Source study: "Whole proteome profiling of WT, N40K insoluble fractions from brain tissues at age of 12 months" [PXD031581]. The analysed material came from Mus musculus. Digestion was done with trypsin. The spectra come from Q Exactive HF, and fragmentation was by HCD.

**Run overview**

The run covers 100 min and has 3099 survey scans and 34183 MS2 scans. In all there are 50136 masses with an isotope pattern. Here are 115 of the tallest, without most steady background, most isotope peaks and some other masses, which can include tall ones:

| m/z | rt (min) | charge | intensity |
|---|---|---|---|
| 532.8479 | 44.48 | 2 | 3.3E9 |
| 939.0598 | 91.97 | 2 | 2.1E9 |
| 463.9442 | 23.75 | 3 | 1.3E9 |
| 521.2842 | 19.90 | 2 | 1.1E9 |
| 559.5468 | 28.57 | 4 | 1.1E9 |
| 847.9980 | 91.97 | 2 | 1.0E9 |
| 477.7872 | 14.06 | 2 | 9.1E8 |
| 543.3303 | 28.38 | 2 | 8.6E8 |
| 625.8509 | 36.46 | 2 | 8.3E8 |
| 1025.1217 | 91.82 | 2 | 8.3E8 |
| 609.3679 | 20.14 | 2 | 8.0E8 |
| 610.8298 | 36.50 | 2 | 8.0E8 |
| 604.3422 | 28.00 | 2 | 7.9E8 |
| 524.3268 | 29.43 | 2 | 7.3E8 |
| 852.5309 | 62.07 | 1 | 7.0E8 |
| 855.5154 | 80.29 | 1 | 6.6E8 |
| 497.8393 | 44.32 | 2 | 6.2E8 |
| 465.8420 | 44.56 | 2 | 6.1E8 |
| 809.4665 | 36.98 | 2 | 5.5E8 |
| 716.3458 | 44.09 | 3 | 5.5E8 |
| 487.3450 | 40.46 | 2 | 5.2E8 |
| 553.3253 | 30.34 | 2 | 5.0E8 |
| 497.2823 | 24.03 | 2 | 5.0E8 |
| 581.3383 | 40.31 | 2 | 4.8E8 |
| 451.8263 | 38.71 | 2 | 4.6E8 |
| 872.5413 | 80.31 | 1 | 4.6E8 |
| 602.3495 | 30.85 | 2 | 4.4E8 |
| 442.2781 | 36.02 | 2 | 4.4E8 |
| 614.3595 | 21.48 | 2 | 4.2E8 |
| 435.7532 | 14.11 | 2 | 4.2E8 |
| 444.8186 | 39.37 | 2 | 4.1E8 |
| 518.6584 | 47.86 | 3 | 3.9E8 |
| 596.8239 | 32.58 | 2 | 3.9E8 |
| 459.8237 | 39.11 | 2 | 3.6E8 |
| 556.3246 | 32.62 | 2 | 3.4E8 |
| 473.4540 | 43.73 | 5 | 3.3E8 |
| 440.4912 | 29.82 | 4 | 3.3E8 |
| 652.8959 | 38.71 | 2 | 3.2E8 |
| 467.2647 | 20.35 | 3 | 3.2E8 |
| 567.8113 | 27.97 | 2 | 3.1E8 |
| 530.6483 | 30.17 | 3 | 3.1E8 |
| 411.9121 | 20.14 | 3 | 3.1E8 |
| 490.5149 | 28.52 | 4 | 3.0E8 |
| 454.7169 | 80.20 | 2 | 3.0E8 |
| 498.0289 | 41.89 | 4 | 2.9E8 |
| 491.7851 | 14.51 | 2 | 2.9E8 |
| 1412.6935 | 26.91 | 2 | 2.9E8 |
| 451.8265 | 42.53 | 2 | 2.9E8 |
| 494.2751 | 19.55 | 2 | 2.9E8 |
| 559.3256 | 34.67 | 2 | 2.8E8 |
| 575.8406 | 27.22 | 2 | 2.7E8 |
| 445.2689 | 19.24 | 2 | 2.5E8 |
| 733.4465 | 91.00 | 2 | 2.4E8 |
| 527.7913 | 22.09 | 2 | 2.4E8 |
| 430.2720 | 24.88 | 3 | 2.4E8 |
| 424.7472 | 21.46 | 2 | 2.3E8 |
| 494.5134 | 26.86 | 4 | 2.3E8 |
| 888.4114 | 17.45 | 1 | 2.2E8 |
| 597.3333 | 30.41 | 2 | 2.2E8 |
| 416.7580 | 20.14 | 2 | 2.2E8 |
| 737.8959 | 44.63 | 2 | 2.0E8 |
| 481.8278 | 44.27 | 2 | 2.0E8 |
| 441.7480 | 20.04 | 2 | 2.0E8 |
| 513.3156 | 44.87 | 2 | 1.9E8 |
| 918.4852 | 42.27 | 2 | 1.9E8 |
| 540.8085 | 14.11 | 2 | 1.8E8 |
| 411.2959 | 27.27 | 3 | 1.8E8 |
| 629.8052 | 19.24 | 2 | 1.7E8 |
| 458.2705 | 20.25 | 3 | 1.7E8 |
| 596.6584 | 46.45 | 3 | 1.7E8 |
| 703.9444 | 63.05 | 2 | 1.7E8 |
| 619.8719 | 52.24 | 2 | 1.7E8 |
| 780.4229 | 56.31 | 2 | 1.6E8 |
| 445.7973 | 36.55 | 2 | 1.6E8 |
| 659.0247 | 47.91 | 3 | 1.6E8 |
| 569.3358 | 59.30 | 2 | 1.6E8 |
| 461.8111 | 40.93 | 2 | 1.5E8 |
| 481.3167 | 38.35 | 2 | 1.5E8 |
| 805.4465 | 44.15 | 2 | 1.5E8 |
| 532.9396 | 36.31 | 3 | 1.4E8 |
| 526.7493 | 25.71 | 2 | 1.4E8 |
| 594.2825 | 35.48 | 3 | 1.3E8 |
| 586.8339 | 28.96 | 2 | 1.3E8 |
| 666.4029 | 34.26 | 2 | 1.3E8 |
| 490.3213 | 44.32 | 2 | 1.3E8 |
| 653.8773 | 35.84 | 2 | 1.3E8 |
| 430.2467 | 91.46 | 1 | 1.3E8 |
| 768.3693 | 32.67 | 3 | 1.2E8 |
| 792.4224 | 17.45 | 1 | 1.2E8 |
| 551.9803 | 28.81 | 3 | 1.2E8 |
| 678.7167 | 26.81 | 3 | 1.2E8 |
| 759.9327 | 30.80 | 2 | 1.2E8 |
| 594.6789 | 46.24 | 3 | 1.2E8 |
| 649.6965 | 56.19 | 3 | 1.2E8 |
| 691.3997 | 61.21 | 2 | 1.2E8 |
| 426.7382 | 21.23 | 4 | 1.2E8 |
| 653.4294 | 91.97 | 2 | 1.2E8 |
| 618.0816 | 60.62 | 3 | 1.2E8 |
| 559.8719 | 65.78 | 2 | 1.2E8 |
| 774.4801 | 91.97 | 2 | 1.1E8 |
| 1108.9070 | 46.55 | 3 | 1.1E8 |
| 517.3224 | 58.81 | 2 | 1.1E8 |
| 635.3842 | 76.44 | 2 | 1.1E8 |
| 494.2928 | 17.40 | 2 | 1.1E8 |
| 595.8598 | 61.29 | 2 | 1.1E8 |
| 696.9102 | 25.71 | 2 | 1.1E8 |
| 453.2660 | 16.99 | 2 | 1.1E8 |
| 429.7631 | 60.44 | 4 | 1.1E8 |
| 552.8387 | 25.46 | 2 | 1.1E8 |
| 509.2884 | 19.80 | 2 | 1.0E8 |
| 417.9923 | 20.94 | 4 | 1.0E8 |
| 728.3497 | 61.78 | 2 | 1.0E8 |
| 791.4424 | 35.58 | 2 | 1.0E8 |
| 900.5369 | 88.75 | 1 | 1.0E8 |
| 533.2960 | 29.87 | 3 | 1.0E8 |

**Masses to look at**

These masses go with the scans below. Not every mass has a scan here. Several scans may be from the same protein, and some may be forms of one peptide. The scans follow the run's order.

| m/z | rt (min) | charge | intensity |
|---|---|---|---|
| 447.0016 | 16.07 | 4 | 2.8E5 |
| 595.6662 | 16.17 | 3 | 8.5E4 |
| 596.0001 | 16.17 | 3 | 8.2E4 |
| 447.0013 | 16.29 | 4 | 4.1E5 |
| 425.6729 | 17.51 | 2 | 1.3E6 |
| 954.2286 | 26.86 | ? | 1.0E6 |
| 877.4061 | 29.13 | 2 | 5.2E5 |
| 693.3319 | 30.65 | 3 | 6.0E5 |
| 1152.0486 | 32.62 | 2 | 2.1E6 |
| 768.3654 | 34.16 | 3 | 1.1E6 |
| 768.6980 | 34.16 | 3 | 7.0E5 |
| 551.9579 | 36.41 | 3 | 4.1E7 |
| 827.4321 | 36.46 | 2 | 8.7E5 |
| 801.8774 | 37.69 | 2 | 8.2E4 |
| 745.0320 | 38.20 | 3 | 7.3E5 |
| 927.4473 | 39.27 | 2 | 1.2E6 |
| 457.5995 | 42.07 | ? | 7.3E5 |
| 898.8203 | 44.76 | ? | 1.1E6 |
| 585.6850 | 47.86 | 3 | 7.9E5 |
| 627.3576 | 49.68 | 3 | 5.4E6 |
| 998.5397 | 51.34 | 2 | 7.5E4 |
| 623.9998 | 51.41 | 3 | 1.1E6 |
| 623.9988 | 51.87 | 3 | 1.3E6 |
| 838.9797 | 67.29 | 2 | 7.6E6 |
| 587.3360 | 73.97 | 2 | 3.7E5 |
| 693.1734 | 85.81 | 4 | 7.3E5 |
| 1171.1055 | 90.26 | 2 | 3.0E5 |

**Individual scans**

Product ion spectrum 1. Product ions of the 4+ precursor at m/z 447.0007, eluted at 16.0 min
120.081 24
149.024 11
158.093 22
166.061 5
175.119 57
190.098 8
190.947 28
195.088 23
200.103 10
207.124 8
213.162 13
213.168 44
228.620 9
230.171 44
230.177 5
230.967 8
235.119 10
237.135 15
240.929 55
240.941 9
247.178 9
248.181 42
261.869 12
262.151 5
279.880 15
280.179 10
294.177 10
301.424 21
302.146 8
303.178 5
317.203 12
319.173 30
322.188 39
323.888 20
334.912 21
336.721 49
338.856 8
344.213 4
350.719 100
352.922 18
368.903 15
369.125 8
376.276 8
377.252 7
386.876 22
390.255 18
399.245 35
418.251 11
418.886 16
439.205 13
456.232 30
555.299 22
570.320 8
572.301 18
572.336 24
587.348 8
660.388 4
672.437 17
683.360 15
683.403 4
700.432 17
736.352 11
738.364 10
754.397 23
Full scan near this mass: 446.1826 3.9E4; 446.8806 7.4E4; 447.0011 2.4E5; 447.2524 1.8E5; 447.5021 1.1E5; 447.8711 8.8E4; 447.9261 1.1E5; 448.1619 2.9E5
Match: (+229.16)-RGGSLPPHAQVHGSR, probability 0.99
Assigned peaks: 350.72 is b5++; 175.12 is y1+; 230.17 is tag ion; 399.25 is b6++; 319.17 is y3+; 456.23 is y4+; 754.40 is y7+; 158.09 is y1-NH3+; 555.30 is y5+; 700.43 is b5+; 672.44 is a5+; 683.36 is y6+; 439.21 is y4-NH3+; 294.18 is b4++; 228.62 is y4++; 302.15 is y3-NH3+; 570.32 is b4-NH3+; 587.35 is b4+; 262.15 is y2+; 683.40 is b5-NH3+

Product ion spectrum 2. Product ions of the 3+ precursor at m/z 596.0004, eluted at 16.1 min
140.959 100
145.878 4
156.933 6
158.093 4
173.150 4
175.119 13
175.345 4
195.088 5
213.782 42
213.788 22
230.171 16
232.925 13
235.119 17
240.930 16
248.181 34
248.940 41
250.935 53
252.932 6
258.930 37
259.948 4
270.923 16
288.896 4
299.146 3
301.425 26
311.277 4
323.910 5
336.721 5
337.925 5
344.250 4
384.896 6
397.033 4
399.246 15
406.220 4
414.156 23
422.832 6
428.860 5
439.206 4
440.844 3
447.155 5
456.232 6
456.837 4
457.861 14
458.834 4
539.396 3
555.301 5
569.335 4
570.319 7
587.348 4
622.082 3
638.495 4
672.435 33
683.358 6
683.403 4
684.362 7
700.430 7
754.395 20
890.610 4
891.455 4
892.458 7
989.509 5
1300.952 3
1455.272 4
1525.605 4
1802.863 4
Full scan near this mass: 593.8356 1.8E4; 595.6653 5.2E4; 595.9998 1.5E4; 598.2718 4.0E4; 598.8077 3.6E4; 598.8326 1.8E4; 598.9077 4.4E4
Match: (+229.16)-RGGSLPPHAQVHGSR picked at isotope +1, probability 0.90
Assigned peaks: 672.44 is a5+; 754.40 is y7+; 230.17 is tag ion; 399.25 is b6++; 175.12 is y1+; 892.46 is y8+ iso1; 700.43 is b5+; 570.32 is b4-NH3+; 684.36 is y6+ iso1; 456.23 is y4+; 683.36 is y6+; 555.30 is y5+; 587.35 is b4+; 569.34 is b4-H2O+; 158.09 is y1-NH3+; 891.46 is y8+; 683.40 is b5-NH3+; 439.21 is y4-NH3+

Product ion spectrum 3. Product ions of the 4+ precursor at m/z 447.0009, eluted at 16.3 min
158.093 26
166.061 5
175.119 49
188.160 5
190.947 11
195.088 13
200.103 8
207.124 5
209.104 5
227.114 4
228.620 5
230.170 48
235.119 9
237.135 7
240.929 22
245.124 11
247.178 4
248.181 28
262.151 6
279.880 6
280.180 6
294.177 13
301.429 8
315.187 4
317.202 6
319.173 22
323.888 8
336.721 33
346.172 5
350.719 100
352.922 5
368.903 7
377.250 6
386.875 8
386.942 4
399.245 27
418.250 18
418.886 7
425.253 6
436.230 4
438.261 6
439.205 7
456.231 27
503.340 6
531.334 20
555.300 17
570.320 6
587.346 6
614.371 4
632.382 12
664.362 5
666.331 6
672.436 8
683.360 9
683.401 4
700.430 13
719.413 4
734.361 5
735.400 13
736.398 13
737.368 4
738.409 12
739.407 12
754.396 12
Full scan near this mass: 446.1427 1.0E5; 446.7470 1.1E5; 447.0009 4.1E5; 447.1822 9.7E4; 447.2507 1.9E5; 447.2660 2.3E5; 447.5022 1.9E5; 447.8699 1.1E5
Same precursor as scan 1 and at about the same time. Shared peaks include that scan's y1+, y2+, y3+, y4+, y4++, y5+, y6+ and y7+.
Match: (+229.16)-RGGSLPPHAQVHGSR, probability 0.99
Assigned peaks: 350.72 is b5++; 175.12 is y1+; 230.17 is tag ion; 456.23 is y4+; 399.25 is b6++; 158.09 is y1-NH3+; 319.17 is y3+; 555.30 is y5+; 294.18 is b4++; 700.43 is b5+; 195.09 is int. HG; 754.40 is y7+; 245.12 is y2-NH3+; 683.36 is y6+; 235.12 is int. PH; 672.44 is a5+; 200.10 is int. AQ; 439.21 is y4-NH3+; 237.14 is int. VH; 570.32 is b4-NH3+; 587.35 is b4+; 666.33 is y6-NH3+; 262.15 is y2+; 228.62 is y4++; 207.12 is int. PH-CO; 209.10 is int. HA; 737.37 is y7-NH3+; 436.23 is int. HAQV; 683.40 is b5-NH3+

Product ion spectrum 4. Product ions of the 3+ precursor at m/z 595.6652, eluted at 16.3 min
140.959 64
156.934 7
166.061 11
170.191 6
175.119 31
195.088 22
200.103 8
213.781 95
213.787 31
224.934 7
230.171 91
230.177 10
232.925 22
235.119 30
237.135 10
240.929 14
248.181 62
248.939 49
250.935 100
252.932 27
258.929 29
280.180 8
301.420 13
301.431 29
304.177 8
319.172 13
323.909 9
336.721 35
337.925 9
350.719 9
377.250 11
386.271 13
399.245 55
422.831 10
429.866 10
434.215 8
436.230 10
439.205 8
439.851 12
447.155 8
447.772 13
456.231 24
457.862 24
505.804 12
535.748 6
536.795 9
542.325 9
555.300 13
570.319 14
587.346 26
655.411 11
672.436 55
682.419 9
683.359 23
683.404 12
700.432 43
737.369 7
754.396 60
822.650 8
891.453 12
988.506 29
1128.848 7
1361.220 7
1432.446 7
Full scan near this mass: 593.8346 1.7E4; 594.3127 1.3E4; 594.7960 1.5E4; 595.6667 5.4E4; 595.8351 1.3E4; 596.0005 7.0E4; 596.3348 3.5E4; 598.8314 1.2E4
Same neutral mass as scan 1, at another charge and at about the same time. Shared peaks include scan 1's b5++, b6++, y1+, y3+, y4+, y5+, y6+ and y7+.
Match: (+229.16)-RGGSLPPHAQVHGSR, probability 0.99
Assigned peaks: 230.17 is tag ion; 754.40 is y7+; 399.25 is b6++; 672.44 is a5+; 700.43 is b5+; 175.12 is y1+; 988.51 is y9+; 587.35 is b4+; 456.23 is y4+; 683.36 is y6+; 570.32 is b4-NH3+; 319.17 is y3+; 555.30 is y5+; 386.27 is b1+; 447.77 is b7++; 891.45 is y8+; 683.40 is b5-NH3+; 436.23 is int. HAQV; 350.72 is b5++; 682.42 is b5-H2O+; 434.22 is int. PHAQ; 439.21 is y4-NH3+; 737.37 is y7-NH3+

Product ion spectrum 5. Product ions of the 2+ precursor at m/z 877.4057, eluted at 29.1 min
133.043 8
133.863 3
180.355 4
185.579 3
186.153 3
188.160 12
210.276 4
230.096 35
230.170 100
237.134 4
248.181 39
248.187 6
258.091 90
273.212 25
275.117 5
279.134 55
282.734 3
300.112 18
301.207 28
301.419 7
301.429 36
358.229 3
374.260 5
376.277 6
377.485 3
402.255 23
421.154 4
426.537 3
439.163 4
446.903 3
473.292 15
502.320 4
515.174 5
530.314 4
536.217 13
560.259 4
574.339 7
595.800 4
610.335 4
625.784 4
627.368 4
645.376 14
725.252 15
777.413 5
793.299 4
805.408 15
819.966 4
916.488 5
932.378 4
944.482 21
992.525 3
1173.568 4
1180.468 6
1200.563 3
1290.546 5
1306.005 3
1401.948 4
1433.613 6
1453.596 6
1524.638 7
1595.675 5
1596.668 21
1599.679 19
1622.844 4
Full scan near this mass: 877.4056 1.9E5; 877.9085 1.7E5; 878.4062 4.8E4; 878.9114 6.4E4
Match: (+229.16)-ATATAC(+57.02)RPC(+57.02)PC(+57.02)PY, probability 0.99
Assigned peaks: 230.17 is tag ion; 279.13 is y2+; 301.21 is b1+; 273.21 is a1+; 402.26 is b2+; 944.48 is b7-NH3+; 473.29 is b3+; 805.41 is b6+; 645.38 is b5+; 536.22 is y4+; 133.04 is imm(C(cam)); 574.34 is b4+; 1180.47 is y9+; 1453.60 is y12+; 374.26 is a2+; 515.17 is int. PC(+57.02)PC(+57.02); 777.41 is a6+; 421.15 is y3-H2O+; 932.38 is y7-NH3+; 627.37 is b5-H2O+; 439.16 is y3+; 793.30 is y6+

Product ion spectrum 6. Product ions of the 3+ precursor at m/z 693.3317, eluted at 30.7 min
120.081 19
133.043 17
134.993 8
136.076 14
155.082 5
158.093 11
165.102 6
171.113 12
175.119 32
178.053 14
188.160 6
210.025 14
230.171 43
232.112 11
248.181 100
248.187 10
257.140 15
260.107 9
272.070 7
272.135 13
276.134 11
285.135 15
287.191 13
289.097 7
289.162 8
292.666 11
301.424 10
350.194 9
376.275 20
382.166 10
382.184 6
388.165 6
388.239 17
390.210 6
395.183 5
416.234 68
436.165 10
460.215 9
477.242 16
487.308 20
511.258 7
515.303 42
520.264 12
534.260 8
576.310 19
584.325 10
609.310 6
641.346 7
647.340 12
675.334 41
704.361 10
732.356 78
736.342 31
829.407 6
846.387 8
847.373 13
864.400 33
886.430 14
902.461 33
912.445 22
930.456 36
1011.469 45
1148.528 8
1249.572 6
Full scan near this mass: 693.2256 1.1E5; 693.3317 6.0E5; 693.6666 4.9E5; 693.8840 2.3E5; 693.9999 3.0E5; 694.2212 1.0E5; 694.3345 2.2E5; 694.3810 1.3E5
Match: (+229.16)-GEVC(+57.02)GPTHFQC(+57.02)VSTNR, probability 0.99
Assigned peaks: 732.36 is b5+; 416.23 is b2+; 1011.47 is y8+; 230.17 is tag ion; 515.30 is b3+; 675.33 is b4+; 930.46 is b7+; 864.40 is y7+; 902.46 is a7+; 175.12 is y1+; 736.34 is y6+; 912.45 is b7-H2O+; 487.31 is a3+; 120.08 is imm(F); 576.31 is y5+; 133.04 is imm(C(cam)); 388.24 is a2+; 477.24 is y4+; 285.14 is int. HF; 257.14 is int. HF-CO; 847.37 is y7-NH3+; 272.14 is y2-NH3+; 287.19 is b1+; 647.34 is a4+; 158.09 is y1-NH3+; 232.11 is int. VC(+57.02)-CO; 276.13 is int. FQ; 704.36 is a5+; 436.17 is int. FQC(+57.02); 460.22 is y4-NH3+; 260.11 is int. VC(+57.02); 1148.53 is y9+; 846.39 is y7-H2O+; 289.16 is y2+; 534.26 is b8++; 289.10 is int. QC(+57.02); 829.41 is b6+; 388.17 is int. QC(+57.02)V; 1249.57 is y10+; 390.21 is y3+; 155.08 is int. GP

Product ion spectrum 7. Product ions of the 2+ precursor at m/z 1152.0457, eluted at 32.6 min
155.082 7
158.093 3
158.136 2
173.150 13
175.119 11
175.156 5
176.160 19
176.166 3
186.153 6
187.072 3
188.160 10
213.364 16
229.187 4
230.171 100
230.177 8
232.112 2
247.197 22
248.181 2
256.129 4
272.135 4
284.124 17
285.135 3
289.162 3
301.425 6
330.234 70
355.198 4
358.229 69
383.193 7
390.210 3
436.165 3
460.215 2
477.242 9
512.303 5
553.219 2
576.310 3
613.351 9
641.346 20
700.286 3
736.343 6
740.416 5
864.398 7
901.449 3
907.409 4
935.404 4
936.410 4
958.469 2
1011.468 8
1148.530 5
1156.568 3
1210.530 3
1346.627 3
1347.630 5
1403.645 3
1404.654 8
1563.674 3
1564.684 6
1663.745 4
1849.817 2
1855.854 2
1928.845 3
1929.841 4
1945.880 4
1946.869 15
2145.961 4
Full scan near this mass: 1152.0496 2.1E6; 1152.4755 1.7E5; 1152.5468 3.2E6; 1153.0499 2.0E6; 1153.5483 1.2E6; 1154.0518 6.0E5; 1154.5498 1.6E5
Compared with scan 6, the neutral mass is about 225.10 Da heavier. Recurring here: scan 6's y2+, y3+, y4+, y5+, y6+, y7+, y8+ and y9+. Moved by the same mass: that scan's b1+ to 512.30 (b3+ here), b2+ to 641.35 (b4+ here), b3+ to 740.42 (b5+ here).
Match: (+229.16)-QPGEVC(+57.02)GPTHFQC(+57.02)VSTNR, probability 0.99
Assigned peaks: 230.17 is tag ion; 330.23 is a1+; 358.23 is b1+; 641.35 is b4+; 284.12 is int. PGE; 175.12 is y1+; 477.24 is y4+; 613.35 is a4+; 1011.47 is y8+; 864.40 is y7+; 155.08 is int. PG; 383.19 is int. PGEV; 736.34 is y6+; 512.30 is b3+; 740.42 is b5+; 1148.53 is y9+; 272.14 is y2-NH3+; 256.13 is int. GPT; 1945.88 is y17+; 1929.84 is y17-NH3+ iso1; 390.21 is y3+; 576.31 is y5+; 289.16 is y2+; 1403.65 is y12+; 1563.67 is y13+; 436.17 is int. FQC(+57.02); 158.09 is y1-NH3+; 1928.85 is y17-NH3+; 285.14 is int. HF; 1346.63 is y11+; 187.07 is int. GE; 460.22 is y4-NH3+

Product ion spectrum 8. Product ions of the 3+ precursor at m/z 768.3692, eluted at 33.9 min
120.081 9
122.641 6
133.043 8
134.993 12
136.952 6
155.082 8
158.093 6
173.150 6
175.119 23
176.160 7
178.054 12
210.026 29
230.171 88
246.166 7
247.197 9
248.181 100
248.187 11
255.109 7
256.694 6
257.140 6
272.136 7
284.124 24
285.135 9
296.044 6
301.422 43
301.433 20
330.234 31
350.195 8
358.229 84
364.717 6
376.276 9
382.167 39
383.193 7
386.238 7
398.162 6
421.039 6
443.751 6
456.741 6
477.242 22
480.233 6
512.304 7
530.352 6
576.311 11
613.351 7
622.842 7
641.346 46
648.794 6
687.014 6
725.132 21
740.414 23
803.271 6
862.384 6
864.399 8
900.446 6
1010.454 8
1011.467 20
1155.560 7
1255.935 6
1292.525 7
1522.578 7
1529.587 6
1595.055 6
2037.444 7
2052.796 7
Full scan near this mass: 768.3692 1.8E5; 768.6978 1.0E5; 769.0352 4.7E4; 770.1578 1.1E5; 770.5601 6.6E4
Same neutral mass as scan 7, at another charge. Shared peaks include that scan's b3+, b4+, b5+, y1+, y4+, y5+, y7+ and y8+.
Match: (+229.16)-QPGEVC(+57.02)GPTHFQC(+57.02)VSTNR, probability 0.99
Assigned peaks: 230.17 is tag ion; 358.23 is b1+; 641.35 is b4+; 330.23 is a1+; 284.12 is int. PGE; 740.41 is b5+; 175.12 is y1+; 477.24 is y4+; 1011.47 is y8+; 576.31 is y5+; 120.08 is imm(F); 133.04 is imm(C(cam)); 864.40 is y7+; 512.30 is b3+; 383.19 is int. PGEV; 613.35 is a4+; 1155.56 is b9+; 272.14 is y2-NH3+; 158.09 is y1-NH3+; 900.45 is b6+

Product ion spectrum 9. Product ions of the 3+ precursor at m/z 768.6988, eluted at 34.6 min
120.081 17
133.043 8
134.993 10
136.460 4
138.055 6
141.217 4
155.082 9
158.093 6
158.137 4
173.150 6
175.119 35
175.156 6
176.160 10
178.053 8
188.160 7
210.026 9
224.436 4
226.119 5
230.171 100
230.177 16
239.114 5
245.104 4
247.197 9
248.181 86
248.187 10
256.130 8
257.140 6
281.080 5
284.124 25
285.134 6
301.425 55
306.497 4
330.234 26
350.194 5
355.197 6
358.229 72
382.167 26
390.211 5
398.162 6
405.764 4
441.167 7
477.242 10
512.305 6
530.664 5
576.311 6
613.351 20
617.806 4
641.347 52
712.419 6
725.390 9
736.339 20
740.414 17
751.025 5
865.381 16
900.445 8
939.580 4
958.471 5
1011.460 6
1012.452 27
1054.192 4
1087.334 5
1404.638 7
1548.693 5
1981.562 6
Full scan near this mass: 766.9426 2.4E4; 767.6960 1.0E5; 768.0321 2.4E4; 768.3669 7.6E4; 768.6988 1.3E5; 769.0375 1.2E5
Relative to scan 8, the neutral mass is about 0.99 Da heavier. Shared peaks include that scan's b1+, b3+, b4+, b5+, b6+, y1+, y4+ and y5+. Shifted by that mass: scan 8's y7+ to 865.38, y8+ to 1012.45.
Match: (+229.16)-QPGEVC(+57.02)GPTHFQ(+0.98)C(+57.02)VSTNR, probability 0.99
Assigned peaks: 230.17 is tag ion; 358.23 is b1+; 641.35 is b4+; 175.12 is y1+; 1012.45 is y8+; 330.23 is a1+; 284.12 is int. PGE; 736.34 is y6+; 613.35 is a4+; 120.08 is imm(F); 740.41 is b5+; 865.38 is y7+; 477.24 is y4+; 133.04 is imm(C(cam)); 256.13 is int. GPT; 900.45 is b6+; 1404.64 is y12+; 576.31 is y5+; 712.42 is a5+; 158.09 is y1-NH3+; 512.31 is b3+; 390.21 is y3+

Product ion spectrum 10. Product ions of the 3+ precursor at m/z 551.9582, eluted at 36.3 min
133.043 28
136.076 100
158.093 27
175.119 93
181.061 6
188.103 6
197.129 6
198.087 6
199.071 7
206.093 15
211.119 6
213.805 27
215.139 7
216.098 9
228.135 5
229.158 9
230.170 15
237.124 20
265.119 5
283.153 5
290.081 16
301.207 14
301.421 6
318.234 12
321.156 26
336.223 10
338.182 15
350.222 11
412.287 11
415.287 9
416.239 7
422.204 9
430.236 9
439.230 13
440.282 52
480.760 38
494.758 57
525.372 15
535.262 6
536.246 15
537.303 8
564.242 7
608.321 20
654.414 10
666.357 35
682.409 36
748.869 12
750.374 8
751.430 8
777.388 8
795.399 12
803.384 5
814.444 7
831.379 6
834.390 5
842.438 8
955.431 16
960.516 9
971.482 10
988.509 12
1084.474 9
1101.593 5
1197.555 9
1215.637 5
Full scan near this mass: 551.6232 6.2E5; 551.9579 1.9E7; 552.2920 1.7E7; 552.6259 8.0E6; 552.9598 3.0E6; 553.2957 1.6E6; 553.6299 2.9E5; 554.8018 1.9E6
Match: (+229.16)-ARLEC(+57.02)EINTYR, probability 0.99
Assigned peaks: 136.08 is imm(Y); 175.12 is y1+; 494.76 is b6++; 440.28 is b2-NH3+; 682.41 is b4-NH3+; 666.36 is y5+; 133.04 is imm(C(cam)); 158.09 is y1-NH3+; 321.16 is y2-NH3+; 608.32 is b8++; 237.12 is int. TY-CO; 290.08 is int. EC(+57.02); 955.43 is y7+; 338.18 is y2+; 536.25 is y4-NH3+; 230.17 is tag ion; 301.21 is b1+; 439.23 is y3+; 988.51 is b6+; 795.40 is y6+; 350.22 is b4++; 971.48 is b6-NH3+; 229.16 is b2++; 1084.47 is y8+; 960.52 is a6+; 422.20 is y3-NH3+; 430.24 is b5++; 1197.56 is y9+; 216.10 is int. NT; 842.44 is b5-NH3+; 777.39 is y6-H2O+; 188.10 is int. NT-CO; 198.09 is int. NT-H2O; 535.26 is y4-H2O+; 265.12 is int. TY; 1215.64 is b8+; 228.14 is int. IN; 1101.59 is b7+

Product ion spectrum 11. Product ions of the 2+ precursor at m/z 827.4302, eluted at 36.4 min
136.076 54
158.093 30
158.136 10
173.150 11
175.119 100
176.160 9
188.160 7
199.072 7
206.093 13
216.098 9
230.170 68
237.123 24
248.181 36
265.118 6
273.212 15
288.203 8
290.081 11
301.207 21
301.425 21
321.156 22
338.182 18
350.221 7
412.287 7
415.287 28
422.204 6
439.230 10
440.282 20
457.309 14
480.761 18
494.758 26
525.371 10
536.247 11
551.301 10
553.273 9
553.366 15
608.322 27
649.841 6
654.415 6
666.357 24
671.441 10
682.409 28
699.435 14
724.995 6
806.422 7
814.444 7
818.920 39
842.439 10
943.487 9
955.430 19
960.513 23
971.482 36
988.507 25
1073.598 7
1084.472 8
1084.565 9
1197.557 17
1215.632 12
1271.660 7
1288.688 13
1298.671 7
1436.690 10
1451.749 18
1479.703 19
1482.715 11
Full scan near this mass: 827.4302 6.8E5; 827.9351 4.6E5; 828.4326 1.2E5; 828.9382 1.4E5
The same neutral mass as scan 10, at another charge and at about the same time. The peaks in common include scan 10's b8++, y1+, y2+, y3+, y5+, y7+, y8+ and y9+.
Match: (+229.16)-ARLEC(+57.02)EINTYR, probability 0.90
Assigned peaks: 175.12 is y1+; 230.17 is tag ion; 136.08 is imm(Y); 818.92 is parent-NH3++; 971.48 is b6-NH3+; 158.09 is y1-NH3+; 682.41 is b4-NH3+; 608.32 is b8++; 494.76 is b6++; 988.51 is b6+; 666.36 is y5+; 237.12 is int. TY-CO; 960.51 is a6+; 321.16 is y2-NH3+; 301.21 is b1+; 440.28 is b2-NH3+; 955.43 is y7+; 338.18 is y2+; 1197.56 is y9+; 553.37 is b3-NH3+; 273.21 is a1+; 457.31 is b2+; 699.44 is b4+; 1215.63 is b8+; 536.25 is y4-NH3+; 290.08 is int. EC(+57.02); 671.44 is a4+; 439.23 is y3+; 842.44 is b5-NH3+; 551.30 is b7++; 216.10 is int. NT; 553.27 is y4+; 1084.57 is b7-NH3+; 1084.47 is y8+; 1298.67 is b9-H2O+; 265.12 is int. TY; 649.84 is b9-H2O++; 422.20 is y3-NH3+

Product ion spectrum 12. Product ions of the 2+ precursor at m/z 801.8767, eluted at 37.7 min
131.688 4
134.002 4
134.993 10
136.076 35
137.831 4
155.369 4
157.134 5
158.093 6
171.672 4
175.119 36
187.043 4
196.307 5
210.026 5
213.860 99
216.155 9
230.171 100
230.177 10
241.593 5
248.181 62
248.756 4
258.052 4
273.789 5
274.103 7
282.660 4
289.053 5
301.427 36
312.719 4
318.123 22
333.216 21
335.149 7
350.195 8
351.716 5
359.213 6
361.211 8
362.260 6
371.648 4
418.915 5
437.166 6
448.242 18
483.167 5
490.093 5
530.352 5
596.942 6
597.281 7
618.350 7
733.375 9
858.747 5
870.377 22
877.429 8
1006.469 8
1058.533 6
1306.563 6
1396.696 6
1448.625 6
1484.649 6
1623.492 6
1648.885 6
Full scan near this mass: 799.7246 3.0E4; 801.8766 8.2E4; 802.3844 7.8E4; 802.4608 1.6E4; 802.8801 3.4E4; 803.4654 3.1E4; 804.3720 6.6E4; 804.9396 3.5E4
Match: (+229.16)-MSVADSGEYVC(+57.02)R, probability 0.99
Assigned peaks: 230.17 is tag ion; 175.12 is y1+; 136.08 is imm(Y); 318.12 is y2-NH3+; 870.38 is y7+; 333.22 is a1+; 448.24 is b2+; 733.38 is b5+; 877.43 is b7+; 361.21 is b1+; 1006.47 is b8+; 618.35 is b4+; 335.15 is y2+; 597.28 is y4+; 274.10 is int. ADS; 437.17 is int. SGEY; 158.09 is y1-NH3+

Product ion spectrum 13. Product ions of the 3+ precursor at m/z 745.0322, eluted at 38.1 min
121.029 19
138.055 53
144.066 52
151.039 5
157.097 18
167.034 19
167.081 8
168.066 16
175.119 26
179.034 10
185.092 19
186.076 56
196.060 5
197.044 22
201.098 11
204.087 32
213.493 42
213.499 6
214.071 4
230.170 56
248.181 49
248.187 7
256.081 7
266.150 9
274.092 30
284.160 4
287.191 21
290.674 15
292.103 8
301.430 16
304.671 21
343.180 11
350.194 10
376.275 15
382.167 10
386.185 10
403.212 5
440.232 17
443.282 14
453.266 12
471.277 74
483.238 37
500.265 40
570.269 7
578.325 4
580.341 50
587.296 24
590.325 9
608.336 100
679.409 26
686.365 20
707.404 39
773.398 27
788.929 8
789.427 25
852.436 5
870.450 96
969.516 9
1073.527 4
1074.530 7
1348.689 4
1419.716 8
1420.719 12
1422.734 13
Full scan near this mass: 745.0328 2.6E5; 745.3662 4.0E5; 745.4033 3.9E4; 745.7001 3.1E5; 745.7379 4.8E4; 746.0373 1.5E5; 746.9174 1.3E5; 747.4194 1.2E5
Match: (+229.16)-GPSHVPSVSPPMR with O-linked sugar of composition HexNAc1Hex1NeuAc1 (+656.228 Da) (unlocalised), probability 0.90
Assigned peaks: 608.34 is b4+; 870.45 is y8+; 471.28 is b3+; 186.08 is HexNAc-H2O oxonium; 230.17 is tag ion; 138.06 is HexNAc fragment oxonium; 144.07 is HexNAc fragment oxonium; 580.34 is a4+; 500.27 is y4+; 707.40 is b5+; 483.24 is y4-NH3+; 204.09 is HexNAc oxonium; 274.09 is NeuAc-H2O oxonium; 773.40 is y7+; 679.41 is a5+; 175.12 is y1+; 587.30 is y5+; 287.19 is b1+; 304.67 is b4++; 686.37 is y6+; 185.09 is int. PS; 157.10 is int. PS-CO; 168.07 is HexNAc-2H2O oxonium; 443.28 is a3+; 453.27 is b3-H2O+; 386.19 is y3-NH3+; 969.52 is y9+; 266.15 is int. VPS-H2O; 590.33 is b4-H2O+; 788.93 is Y0++; 167.08 is int. PS-H2O; 292.10 is NeuAc oxonium; 570.27 is y5-NH3+; 852.44 is y8-H2O+; 403.21 is y3+; 284.16 is int. VPS

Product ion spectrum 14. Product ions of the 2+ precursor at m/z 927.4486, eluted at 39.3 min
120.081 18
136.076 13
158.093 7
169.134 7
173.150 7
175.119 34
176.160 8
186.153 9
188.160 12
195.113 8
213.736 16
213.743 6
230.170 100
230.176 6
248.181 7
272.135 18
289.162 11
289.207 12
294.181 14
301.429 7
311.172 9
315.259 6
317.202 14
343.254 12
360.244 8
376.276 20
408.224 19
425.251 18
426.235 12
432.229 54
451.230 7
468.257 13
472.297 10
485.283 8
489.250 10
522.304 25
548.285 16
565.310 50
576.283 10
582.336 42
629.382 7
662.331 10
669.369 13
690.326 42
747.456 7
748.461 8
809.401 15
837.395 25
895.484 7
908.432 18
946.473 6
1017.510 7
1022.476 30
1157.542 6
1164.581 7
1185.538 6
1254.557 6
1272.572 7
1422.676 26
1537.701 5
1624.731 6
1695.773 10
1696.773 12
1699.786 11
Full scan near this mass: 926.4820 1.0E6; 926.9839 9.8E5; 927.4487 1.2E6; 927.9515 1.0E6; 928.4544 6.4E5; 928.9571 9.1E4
Match: (+229.16)-SDGSNFANYSPPVNR, probability 0.90
Assigned peaks: 230.17 is tag ion; 432.23 is b2+; 565.31 is y5-NH3+; 582.34 is y5+; 690.33 is b5+; 175.12 is y1+; 1022.48 is b8+; 1422.68 is y13+; 837.40 is b6+; 408.22 is int. PPVN; 272.14 is y2-NH3+; 120.08 is imm(F); 908.43 is b7+; 548.29 is a4+; 809.40 is a6+; 294.18 is int. PPV; 317.20 is b1+; 136.08 is imm(Y); 468.26 is y4-NH3+; 669.37 is y6+; 289.21 is a1+; 289.16 is y2+; 576.28 is b4+; 662.33 is a5+; 489.25 is b3+; 311.17 is int. PVN; 485.28 is y4+; 195.11 is int. PP; 158.09 is y1-NH3+; 1017.51 is y9+; 1164.58 is y10+; 1272.57 is b10+; 946.47 is y8+; 1157.54 is a9+; 1185.54 is b9+; 1254.56 is b10-H2O+; 1537.70 is y14+

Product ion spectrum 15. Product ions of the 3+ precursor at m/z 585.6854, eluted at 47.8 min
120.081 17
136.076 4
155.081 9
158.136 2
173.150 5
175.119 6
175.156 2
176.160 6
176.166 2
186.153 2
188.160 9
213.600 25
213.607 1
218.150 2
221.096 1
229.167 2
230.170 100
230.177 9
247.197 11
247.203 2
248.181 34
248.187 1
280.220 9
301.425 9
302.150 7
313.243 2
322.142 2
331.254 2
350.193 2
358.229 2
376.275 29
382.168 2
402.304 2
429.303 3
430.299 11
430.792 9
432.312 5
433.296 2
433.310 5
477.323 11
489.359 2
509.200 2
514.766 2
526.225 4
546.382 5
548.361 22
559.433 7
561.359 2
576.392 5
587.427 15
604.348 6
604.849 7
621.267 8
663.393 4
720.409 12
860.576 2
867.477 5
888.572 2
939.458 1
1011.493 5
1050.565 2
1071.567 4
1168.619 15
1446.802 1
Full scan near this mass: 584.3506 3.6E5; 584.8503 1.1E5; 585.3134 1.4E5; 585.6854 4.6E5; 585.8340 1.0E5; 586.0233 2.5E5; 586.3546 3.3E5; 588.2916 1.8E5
Match: (+229.16)-K(+229.16)PGFFGDATK(+229.16), probability 0.99
Assigned peaks: 230.17 is tag ion; 376.28 is y1+; 548.36 is y3+; 120.08 is imm(F); 587.43 is b1+; 1168.62 is y9+; 720.41 is y5+; 477.32 is y2+; 621.27 is int. PGFFGD; 559.43 is a1+; 302.15 is int. PGF; 604.85 is b7++ iso1; 604.35 is b7++; 867.48 is y6+; 1071.57 is y8+; 663.39 is y4+; 860.58 is a4+; 888.57 is b4+

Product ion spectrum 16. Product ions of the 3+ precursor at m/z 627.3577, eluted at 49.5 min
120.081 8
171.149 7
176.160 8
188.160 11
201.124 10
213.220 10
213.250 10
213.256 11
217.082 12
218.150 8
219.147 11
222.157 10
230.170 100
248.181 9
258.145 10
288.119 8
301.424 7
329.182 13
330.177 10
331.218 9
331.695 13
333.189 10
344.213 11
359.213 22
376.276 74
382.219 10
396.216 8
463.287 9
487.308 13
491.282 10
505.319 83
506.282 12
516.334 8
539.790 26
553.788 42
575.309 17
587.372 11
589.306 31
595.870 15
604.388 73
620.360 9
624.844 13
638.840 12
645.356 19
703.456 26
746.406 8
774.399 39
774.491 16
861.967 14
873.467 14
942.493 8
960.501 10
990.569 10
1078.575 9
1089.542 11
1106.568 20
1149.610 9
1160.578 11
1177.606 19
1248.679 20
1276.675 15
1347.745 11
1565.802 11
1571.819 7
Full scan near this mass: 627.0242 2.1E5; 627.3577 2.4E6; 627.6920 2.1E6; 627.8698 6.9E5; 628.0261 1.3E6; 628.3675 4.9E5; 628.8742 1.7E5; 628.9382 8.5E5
Match: (+229.16)-EFREVSEAVVEK(+229.16), probability 0.99
Assigned peaks: 230.17 is tag ion; 505.32 is y2+; 376.28 is y1+; 604.39 is y3+; 553.79 is b7++; 774.40 is b4-NH3+; 589.31 is b8++; 703.46 is y4+; 359.21 is b1+; 1248.68 is a9+; 1106.57 is b7+; 1177.61 is b8+; 645.36 is b3-NH3+; 774.49 is y5+; 1276.68 is b9+; 873.47 is b5-NH3+; 331.70 is b3++; 487.31 is y2-H2O+; 506.28 is b2+; 217.08 is int. SE; 638.84 is b9++; 1160.58 is b8-NH3+; 1089.54 is b7-NH3+; 960.50 is b6-NH3+; 990.57 is y7+; 1149.61 is a8+; 331.22 is a1+; 1078.58 is a7+; 396.22 is b4++; 288.12 is int. SEA; 120.08 is imm(F)

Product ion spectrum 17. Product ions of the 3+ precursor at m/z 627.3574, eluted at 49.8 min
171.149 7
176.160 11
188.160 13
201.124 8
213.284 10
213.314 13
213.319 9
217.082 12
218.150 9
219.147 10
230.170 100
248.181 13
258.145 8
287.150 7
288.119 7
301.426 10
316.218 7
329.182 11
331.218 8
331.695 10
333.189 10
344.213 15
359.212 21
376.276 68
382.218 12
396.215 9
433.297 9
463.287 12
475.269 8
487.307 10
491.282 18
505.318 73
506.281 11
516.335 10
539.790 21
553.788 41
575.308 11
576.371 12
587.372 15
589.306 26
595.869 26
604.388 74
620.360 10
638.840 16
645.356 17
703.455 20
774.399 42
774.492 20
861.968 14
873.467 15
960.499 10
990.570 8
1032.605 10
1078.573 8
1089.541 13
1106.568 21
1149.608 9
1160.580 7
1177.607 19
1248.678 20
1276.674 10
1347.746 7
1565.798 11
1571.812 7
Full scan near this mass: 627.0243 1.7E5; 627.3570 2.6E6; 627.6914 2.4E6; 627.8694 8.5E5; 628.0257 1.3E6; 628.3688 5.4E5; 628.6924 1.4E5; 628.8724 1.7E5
Same precursor as scan 16 and at about the same time. The peaks in common include scan 16's b9+, b9++, y1+, y2+, y3+, y4+, y5+ and y7+.
Match: (+229.16)-EFREVSEAVVEK(+229.16), probability 0.99
Assigned peaks: 230.17 is tag ion; 604.39 is y3+; 505.32 is y2+; 376.28 is y1+; 774.40 is b4-NH3+; 553.79 is b7++; 589.31 is b8++; 1106.57 is b7+; 359.21 is b1+; 703.46 is y4+; 774.49 is y5+; 1248.68 is a9+; 1177.61 is b8+; 645.36 is b3-NH3+; 638.84 is b9++; 873.47 is b5-NH3+; 1089.54 is b7-NH3+; 217.08 is int. SE; 506.28 is b2+; 331.70 is b3++; 487.31 is y2-H2O+; 960.50 is b6-NH3+; 1276.67 is b9+; 396.22 is b4++; 1149.61 is a8+; 1078.57 is a7+; 990.57 is y7+; 331.22 is a1+; 1160.58 is b8-NH3+; 288.12 is int. SEA

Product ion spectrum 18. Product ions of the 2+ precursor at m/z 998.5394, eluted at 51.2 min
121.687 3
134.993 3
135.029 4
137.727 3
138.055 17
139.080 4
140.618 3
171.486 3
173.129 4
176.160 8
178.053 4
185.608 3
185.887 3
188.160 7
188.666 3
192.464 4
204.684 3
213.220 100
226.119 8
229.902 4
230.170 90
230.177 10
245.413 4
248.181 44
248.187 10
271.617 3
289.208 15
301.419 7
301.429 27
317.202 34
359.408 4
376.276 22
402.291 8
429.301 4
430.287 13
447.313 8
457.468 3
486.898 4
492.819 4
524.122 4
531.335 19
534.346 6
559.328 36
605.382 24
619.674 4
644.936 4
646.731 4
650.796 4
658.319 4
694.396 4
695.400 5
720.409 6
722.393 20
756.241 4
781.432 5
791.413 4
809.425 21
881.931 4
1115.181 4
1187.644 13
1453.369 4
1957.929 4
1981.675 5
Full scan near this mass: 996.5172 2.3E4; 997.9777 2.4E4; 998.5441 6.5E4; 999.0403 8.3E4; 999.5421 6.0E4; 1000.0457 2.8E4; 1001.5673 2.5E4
Match: (+229.16)-SIEYSPQLEDASAK(+229.16), probability 0.99
Assigned peaks: 230.17 is tag ion; 559.33 is b3+; 317.20 is b1+; 605.38 is y4+; 376.28 is y1+; 809.43 is b5+; 722.39 is b4+; 531.34 is a3+; 289.21 is a1+; 1187.64 is y9+; 430.29 is b2+; 402.29 is a2+; 447.31 is y2+; 534.35 is y3+; 720.41 is y5+; 781.43 is a5+; 791.41 is b5-H2O+; 429.30 is y2-H2O+; 694.40 is a4+

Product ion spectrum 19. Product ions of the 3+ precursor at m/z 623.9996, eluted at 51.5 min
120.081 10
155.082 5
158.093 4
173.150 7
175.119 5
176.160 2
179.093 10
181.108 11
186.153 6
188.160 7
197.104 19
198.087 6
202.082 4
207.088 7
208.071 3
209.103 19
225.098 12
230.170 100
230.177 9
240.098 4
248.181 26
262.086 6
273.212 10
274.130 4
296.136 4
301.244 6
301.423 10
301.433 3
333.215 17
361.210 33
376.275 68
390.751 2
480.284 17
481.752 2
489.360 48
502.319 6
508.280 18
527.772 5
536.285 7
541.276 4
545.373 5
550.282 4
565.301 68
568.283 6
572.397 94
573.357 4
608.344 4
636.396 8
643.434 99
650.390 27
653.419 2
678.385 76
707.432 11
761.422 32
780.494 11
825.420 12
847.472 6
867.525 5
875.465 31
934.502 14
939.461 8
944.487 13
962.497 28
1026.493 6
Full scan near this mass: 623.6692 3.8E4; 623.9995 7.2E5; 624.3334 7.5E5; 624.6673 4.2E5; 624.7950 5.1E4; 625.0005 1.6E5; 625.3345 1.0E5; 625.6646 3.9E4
Match: (+229.16)-MFGLM(+15.99)NSHAM(+15.99)LK(+229.16), probability 0.99
Assigned peaks: 230.17 is tag ion; 643.43 is y4-CH4SO+; 572.40 is y3-CH4SO+; 678.39 is b4+; 376.28 is y1+; 565.30 is b3+; 489.36 is y2+; 361.21 is b1+; 761.42 is b5-CH4SO+; 875.47 is b6-CH4SO+; 962.50 is b7-CH4SO+; 650.39 is a4+; 508.28 is b2+; 480.28 is a2+; 333.22 is a1+; 825.42 is b5+; 707.43 is y4+; 780.49 is y5-CH4SO+; 120.08 is imm(F); 636.40 is y3+; 939.46 is b6+; 1026.49 is b7+; 867.53 is y6-CH4SO+; 296.14 is int. SHA

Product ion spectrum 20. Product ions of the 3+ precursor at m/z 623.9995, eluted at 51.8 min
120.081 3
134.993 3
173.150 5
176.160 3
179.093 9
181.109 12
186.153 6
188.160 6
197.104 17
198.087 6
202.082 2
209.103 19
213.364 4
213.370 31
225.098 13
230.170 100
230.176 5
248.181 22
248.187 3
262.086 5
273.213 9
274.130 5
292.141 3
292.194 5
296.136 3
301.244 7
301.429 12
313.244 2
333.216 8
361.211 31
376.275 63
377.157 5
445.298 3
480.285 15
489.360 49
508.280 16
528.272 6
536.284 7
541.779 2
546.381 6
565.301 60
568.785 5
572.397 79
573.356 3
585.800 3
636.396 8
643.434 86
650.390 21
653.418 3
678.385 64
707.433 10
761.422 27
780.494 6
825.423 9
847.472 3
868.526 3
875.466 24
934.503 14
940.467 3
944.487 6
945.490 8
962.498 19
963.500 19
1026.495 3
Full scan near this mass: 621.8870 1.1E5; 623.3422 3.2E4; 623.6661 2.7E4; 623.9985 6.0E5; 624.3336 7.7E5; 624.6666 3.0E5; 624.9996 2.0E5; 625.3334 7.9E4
The same precursor as scan 19 and at about the same time. Shared peaks include that scan's b3+, b4+, b5+, b7+, y1+, y2+, y3+ and y4+.
Match: (+229.16)-MFGLM(+15.99)NSHAM(+15.99)LK(+229.16), probability 0.99
Assigned peaks: 230.17 is tag ion; 643.43 is y4-CH4SO+; 572.40 is y3-CH4SO+; 678.39 is b4+; 376.28 is y1+; 565.30 is b3+; 489.36 is y2+; 361.21 is b1+; 761.42 is b5-CH4SO+; 875.47 is b6-CH4SO+; 650.39 is a4+; 963.50 is b7-CH4SO+ iso1; 962.50 is b7-CH4SO+; 508.28 is b2+; 480.29 is a2+; 707.43 is y4+; 825.42 is b5+; 636.40 is y3+; 333.22 is a1+; 780.49 is y5-CH4SO+; 1026.50 is b7+; 120.08 is imm(F); 296.14 is int. SHA

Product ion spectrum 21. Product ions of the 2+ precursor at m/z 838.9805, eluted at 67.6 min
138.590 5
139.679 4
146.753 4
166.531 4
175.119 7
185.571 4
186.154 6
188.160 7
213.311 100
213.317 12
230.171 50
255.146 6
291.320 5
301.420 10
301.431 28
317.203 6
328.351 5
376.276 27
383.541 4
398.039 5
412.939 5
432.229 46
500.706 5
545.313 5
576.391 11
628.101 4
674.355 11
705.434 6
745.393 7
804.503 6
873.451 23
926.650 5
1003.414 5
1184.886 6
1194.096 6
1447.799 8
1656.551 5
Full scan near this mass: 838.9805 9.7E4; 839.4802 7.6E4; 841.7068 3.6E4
Match: (+229.16)-SDLEAQVESLK(+229.16), probability 0.99
Assigned peaks: 230.17 is tag ion; 432.23 is b2+; 376.28 is y1+; 873.45 is b6+; 674.36 is b4+; 576.39 is y3+; 745.39 is b5+; 804.50 is y5+; 705.43 is y4+; 317.20 is b1+; 545.31 is b3+

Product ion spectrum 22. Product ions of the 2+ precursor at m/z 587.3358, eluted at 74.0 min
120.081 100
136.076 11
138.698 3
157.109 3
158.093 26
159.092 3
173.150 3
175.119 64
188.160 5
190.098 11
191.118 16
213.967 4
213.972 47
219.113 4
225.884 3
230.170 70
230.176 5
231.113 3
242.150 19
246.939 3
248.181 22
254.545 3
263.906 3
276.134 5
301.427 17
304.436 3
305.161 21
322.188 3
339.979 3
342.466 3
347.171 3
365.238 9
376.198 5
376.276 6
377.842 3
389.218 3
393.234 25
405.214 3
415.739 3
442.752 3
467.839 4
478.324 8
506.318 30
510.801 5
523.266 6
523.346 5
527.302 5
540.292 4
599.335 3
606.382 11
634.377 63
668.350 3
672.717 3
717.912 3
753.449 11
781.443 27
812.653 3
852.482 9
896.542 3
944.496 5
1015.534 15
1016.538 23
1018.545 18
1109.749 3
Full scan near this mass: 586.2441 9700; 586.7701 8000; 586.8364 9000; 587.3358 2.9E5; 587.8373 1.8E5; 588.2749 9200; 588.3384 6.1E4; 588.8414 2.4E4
Match: (+229.16)-YLQFAFR, probability 0.99
Assigned peaks: 120.08 is imm(F); 230.17 is tag ion; 175.12 is y1+; 634.38 is b3+; 506.32 is b2+; 781.44 is b4+; 158.09 is y1-NH3+; 393.23 is b1+; 305.16 is y2-NH3+; 242.15 is int. LQ; 191.12 is int. FA-CO; 753.45 is a4+; 606.38 is a3+; 136.08 is imm(Y); 365.24 is a1+; 852.48 is b5+; 478.32 is a2+; 523.27 is y4-NH3+; 376.20 is y3-NH3+; 276.13 is int. QF; 219.11 is int. FA; 540.29 is y4+; 347.17 is int. QFA; 389.22 is int. LQF; 668.35 is y5+; 322.19 is y2+; 157.11 is y1-H2O+

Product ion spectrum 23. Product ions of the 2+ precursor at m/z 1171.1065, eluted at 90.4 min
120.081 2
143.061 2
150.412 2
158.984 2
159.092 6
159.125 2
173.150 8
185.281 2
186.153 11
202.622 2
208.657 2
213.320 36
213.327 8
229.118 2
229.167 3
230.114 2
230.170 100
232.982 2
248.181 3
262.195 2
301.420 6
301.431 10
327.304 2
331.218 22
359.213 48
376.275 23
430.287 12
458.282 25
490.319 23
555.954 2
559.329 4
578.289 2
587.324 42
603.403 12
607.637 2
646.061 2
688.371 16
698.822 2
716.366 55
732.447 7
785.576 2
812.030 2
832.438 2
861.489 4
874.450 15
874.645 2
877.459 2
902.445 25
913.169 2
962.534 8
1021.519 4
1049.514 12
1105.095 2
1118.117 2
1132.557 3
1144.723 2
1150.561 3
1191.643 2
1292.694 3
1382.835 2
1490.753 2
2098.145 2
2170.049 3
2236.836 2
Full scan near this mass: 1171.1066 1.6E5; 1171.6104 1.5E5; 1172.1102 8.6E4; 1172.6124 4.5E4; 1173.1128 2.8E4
Match: (+229.16)-EVEEWFTTQTEELNK(+229.16), probability 0.99
Assigned peaks: 230.17 is tag ion; 716.37 is b4+; 359.21 is b1+; 587.32 is b3+; 902.45 is b5+; 458.28 is b2+; 376.28 is y1+; 490.32 is y2+; 331.22 is a1+; 688.37 is a4+; 874.45 is a5+; 603.40 is y3+; 1049.51 is b6+; 430.29 is a2+; 962.53 is y6+; 732.45 is y4+; 159.09 is imm(W); 559.33 is a3+; 861.49 is y5+; 1021.52 is a6+; 1132.56 is b7-H2O+; 1150.56 is b7+; 1292.69 is y9+; 1191.64 is y8+; 120.08 is imm(F); 229.12 is int. VE; 230.11 is int. TQ

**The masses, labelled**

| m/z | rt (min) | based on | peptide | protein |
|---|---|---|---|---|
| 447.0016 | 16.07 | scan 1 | (+229.16)-RGGSLPPHAQVHGSR | Hspg2 |
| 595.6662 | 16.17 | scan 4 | (+229.16)-RGGSLPPHAQVHGSR | Hspg2 |
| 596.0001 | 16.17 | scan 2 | (+229.16)-RGGSLPPHAQVHGSR picked at isotope +1 | Hspg2 |
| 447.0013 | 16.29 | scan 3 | (+229.16)-RGGSLPPHAQVHGSR | Hspg2 |
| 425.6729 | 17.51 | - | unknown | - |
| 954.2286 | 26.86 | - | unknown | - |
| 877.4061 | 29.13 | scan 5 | (+229.16)-ATATAC(+57.02)RPC(+57.02)PC(+57.02)PY | Hspg2 |
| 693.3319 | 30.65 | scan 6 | (+229.16)-GEVC(+57.02)GPTHFQC(+57.02)VSTNR | Hspg2 |
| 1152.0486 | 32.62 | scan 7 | (+229.16)-QPGEVC(+57.02)GPTHFQC(+57.02)VSTNR | Hspg2 |
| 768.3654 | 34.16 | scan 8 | (+229.16)-QPGEVC(+57.02)GPTHFQC(+57.02)VSTNR | Hspg2 |
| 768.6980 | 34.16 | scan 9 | (+229.16)-QPGEVC(+57.02)GPTHFQ(+0.98)C(+57.02)VSTNR | Hspg2 |
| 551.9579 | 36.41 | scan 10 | (+229.16)-ARLEC(+57.02)EINTYR | Krt31 (or a close relative), a contaminant |
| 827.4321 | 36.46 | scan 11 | (+229.16)-ARLEC(+57.02)EINTYR | Krt31 (or a close relative), a contaminant |
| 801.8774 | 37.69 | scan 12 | (+229.16)-MSVADSGEYVC(+57.02)R | Hspg2 |
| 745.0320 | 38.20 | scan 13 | (+229.16)-GPSHVPSVSPPMR, carrying O-linked sugar of composition HexNAc1Hex1NeuAc1 (+656.228 Da) at an undetermined site | Hspg2 |
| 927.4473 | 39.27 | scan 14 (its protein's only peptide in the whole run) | (+229.16)-SDGSNFANYSPPVNR | Stambpl1 (rests on one peptide) |
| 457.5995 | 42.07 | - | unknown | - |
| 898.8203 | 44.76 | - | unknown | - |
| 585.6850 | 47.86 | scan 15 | (+229.16)-K(+229.16)PGFFGDATK(+229.16) | Hspg2 |
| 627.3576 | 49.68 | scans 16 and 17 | (+229.16)-EFREVSEAVVEK(+229.16) | Hspg2 |
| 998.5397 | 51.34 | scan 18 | (+229.16)-SIEYSPQLEDASAK(+229.16) | Hspg2 |
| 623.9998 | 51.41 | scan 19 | (+229.16)-MFGLM(+15.99)NSHAM(+15.99)LK(+229.16) | Hspg2 |
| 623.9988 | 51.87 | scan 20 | (+229.16)-MFGLM(+15.99)NSHAM(+15.99)LK(+229.16) | Hspg2 |
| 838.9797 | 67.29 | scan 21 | (+229.16)-SDLEAQVESLK(+229.16) | Krt31 (or a close relative), a contaminant |
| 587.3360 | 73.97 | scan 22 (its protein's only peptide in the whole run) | (+229.16)-YLQFAFR | Tbc1d22a (rests on one peptide) |
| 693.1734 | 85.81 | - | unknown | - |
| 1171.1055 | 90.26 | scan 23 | (+229.16)-EVEEWFTTQTEELNK(+229.16) | Krt31 (or a close relative), a contaminant |

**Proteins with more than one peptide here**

- Scans 1, 2, 3, 4, 5, 6, 7, 8, 9, 12, 13, 15, 16, 17, 18, 19 and 20: 10 peptides of Basement membrane-specific heparan sulfate proteoglycan core protein (Hspg2, E9PZ16). These scans cover residues 93-118, 363-380, 796-818, 2086-2100, 2619-2631, 2684-2695 and 3156-3167 of its 4383 residues.
- Scans 10, 11, 21 and 23: 3 peptides of Keratin, type I cuticular Ha1 (Krt31, Q61765), a common contaminant. These scans cover residues 174-184, 242-256 and 347-357 of its 416 residues. Each could also come from a close relative.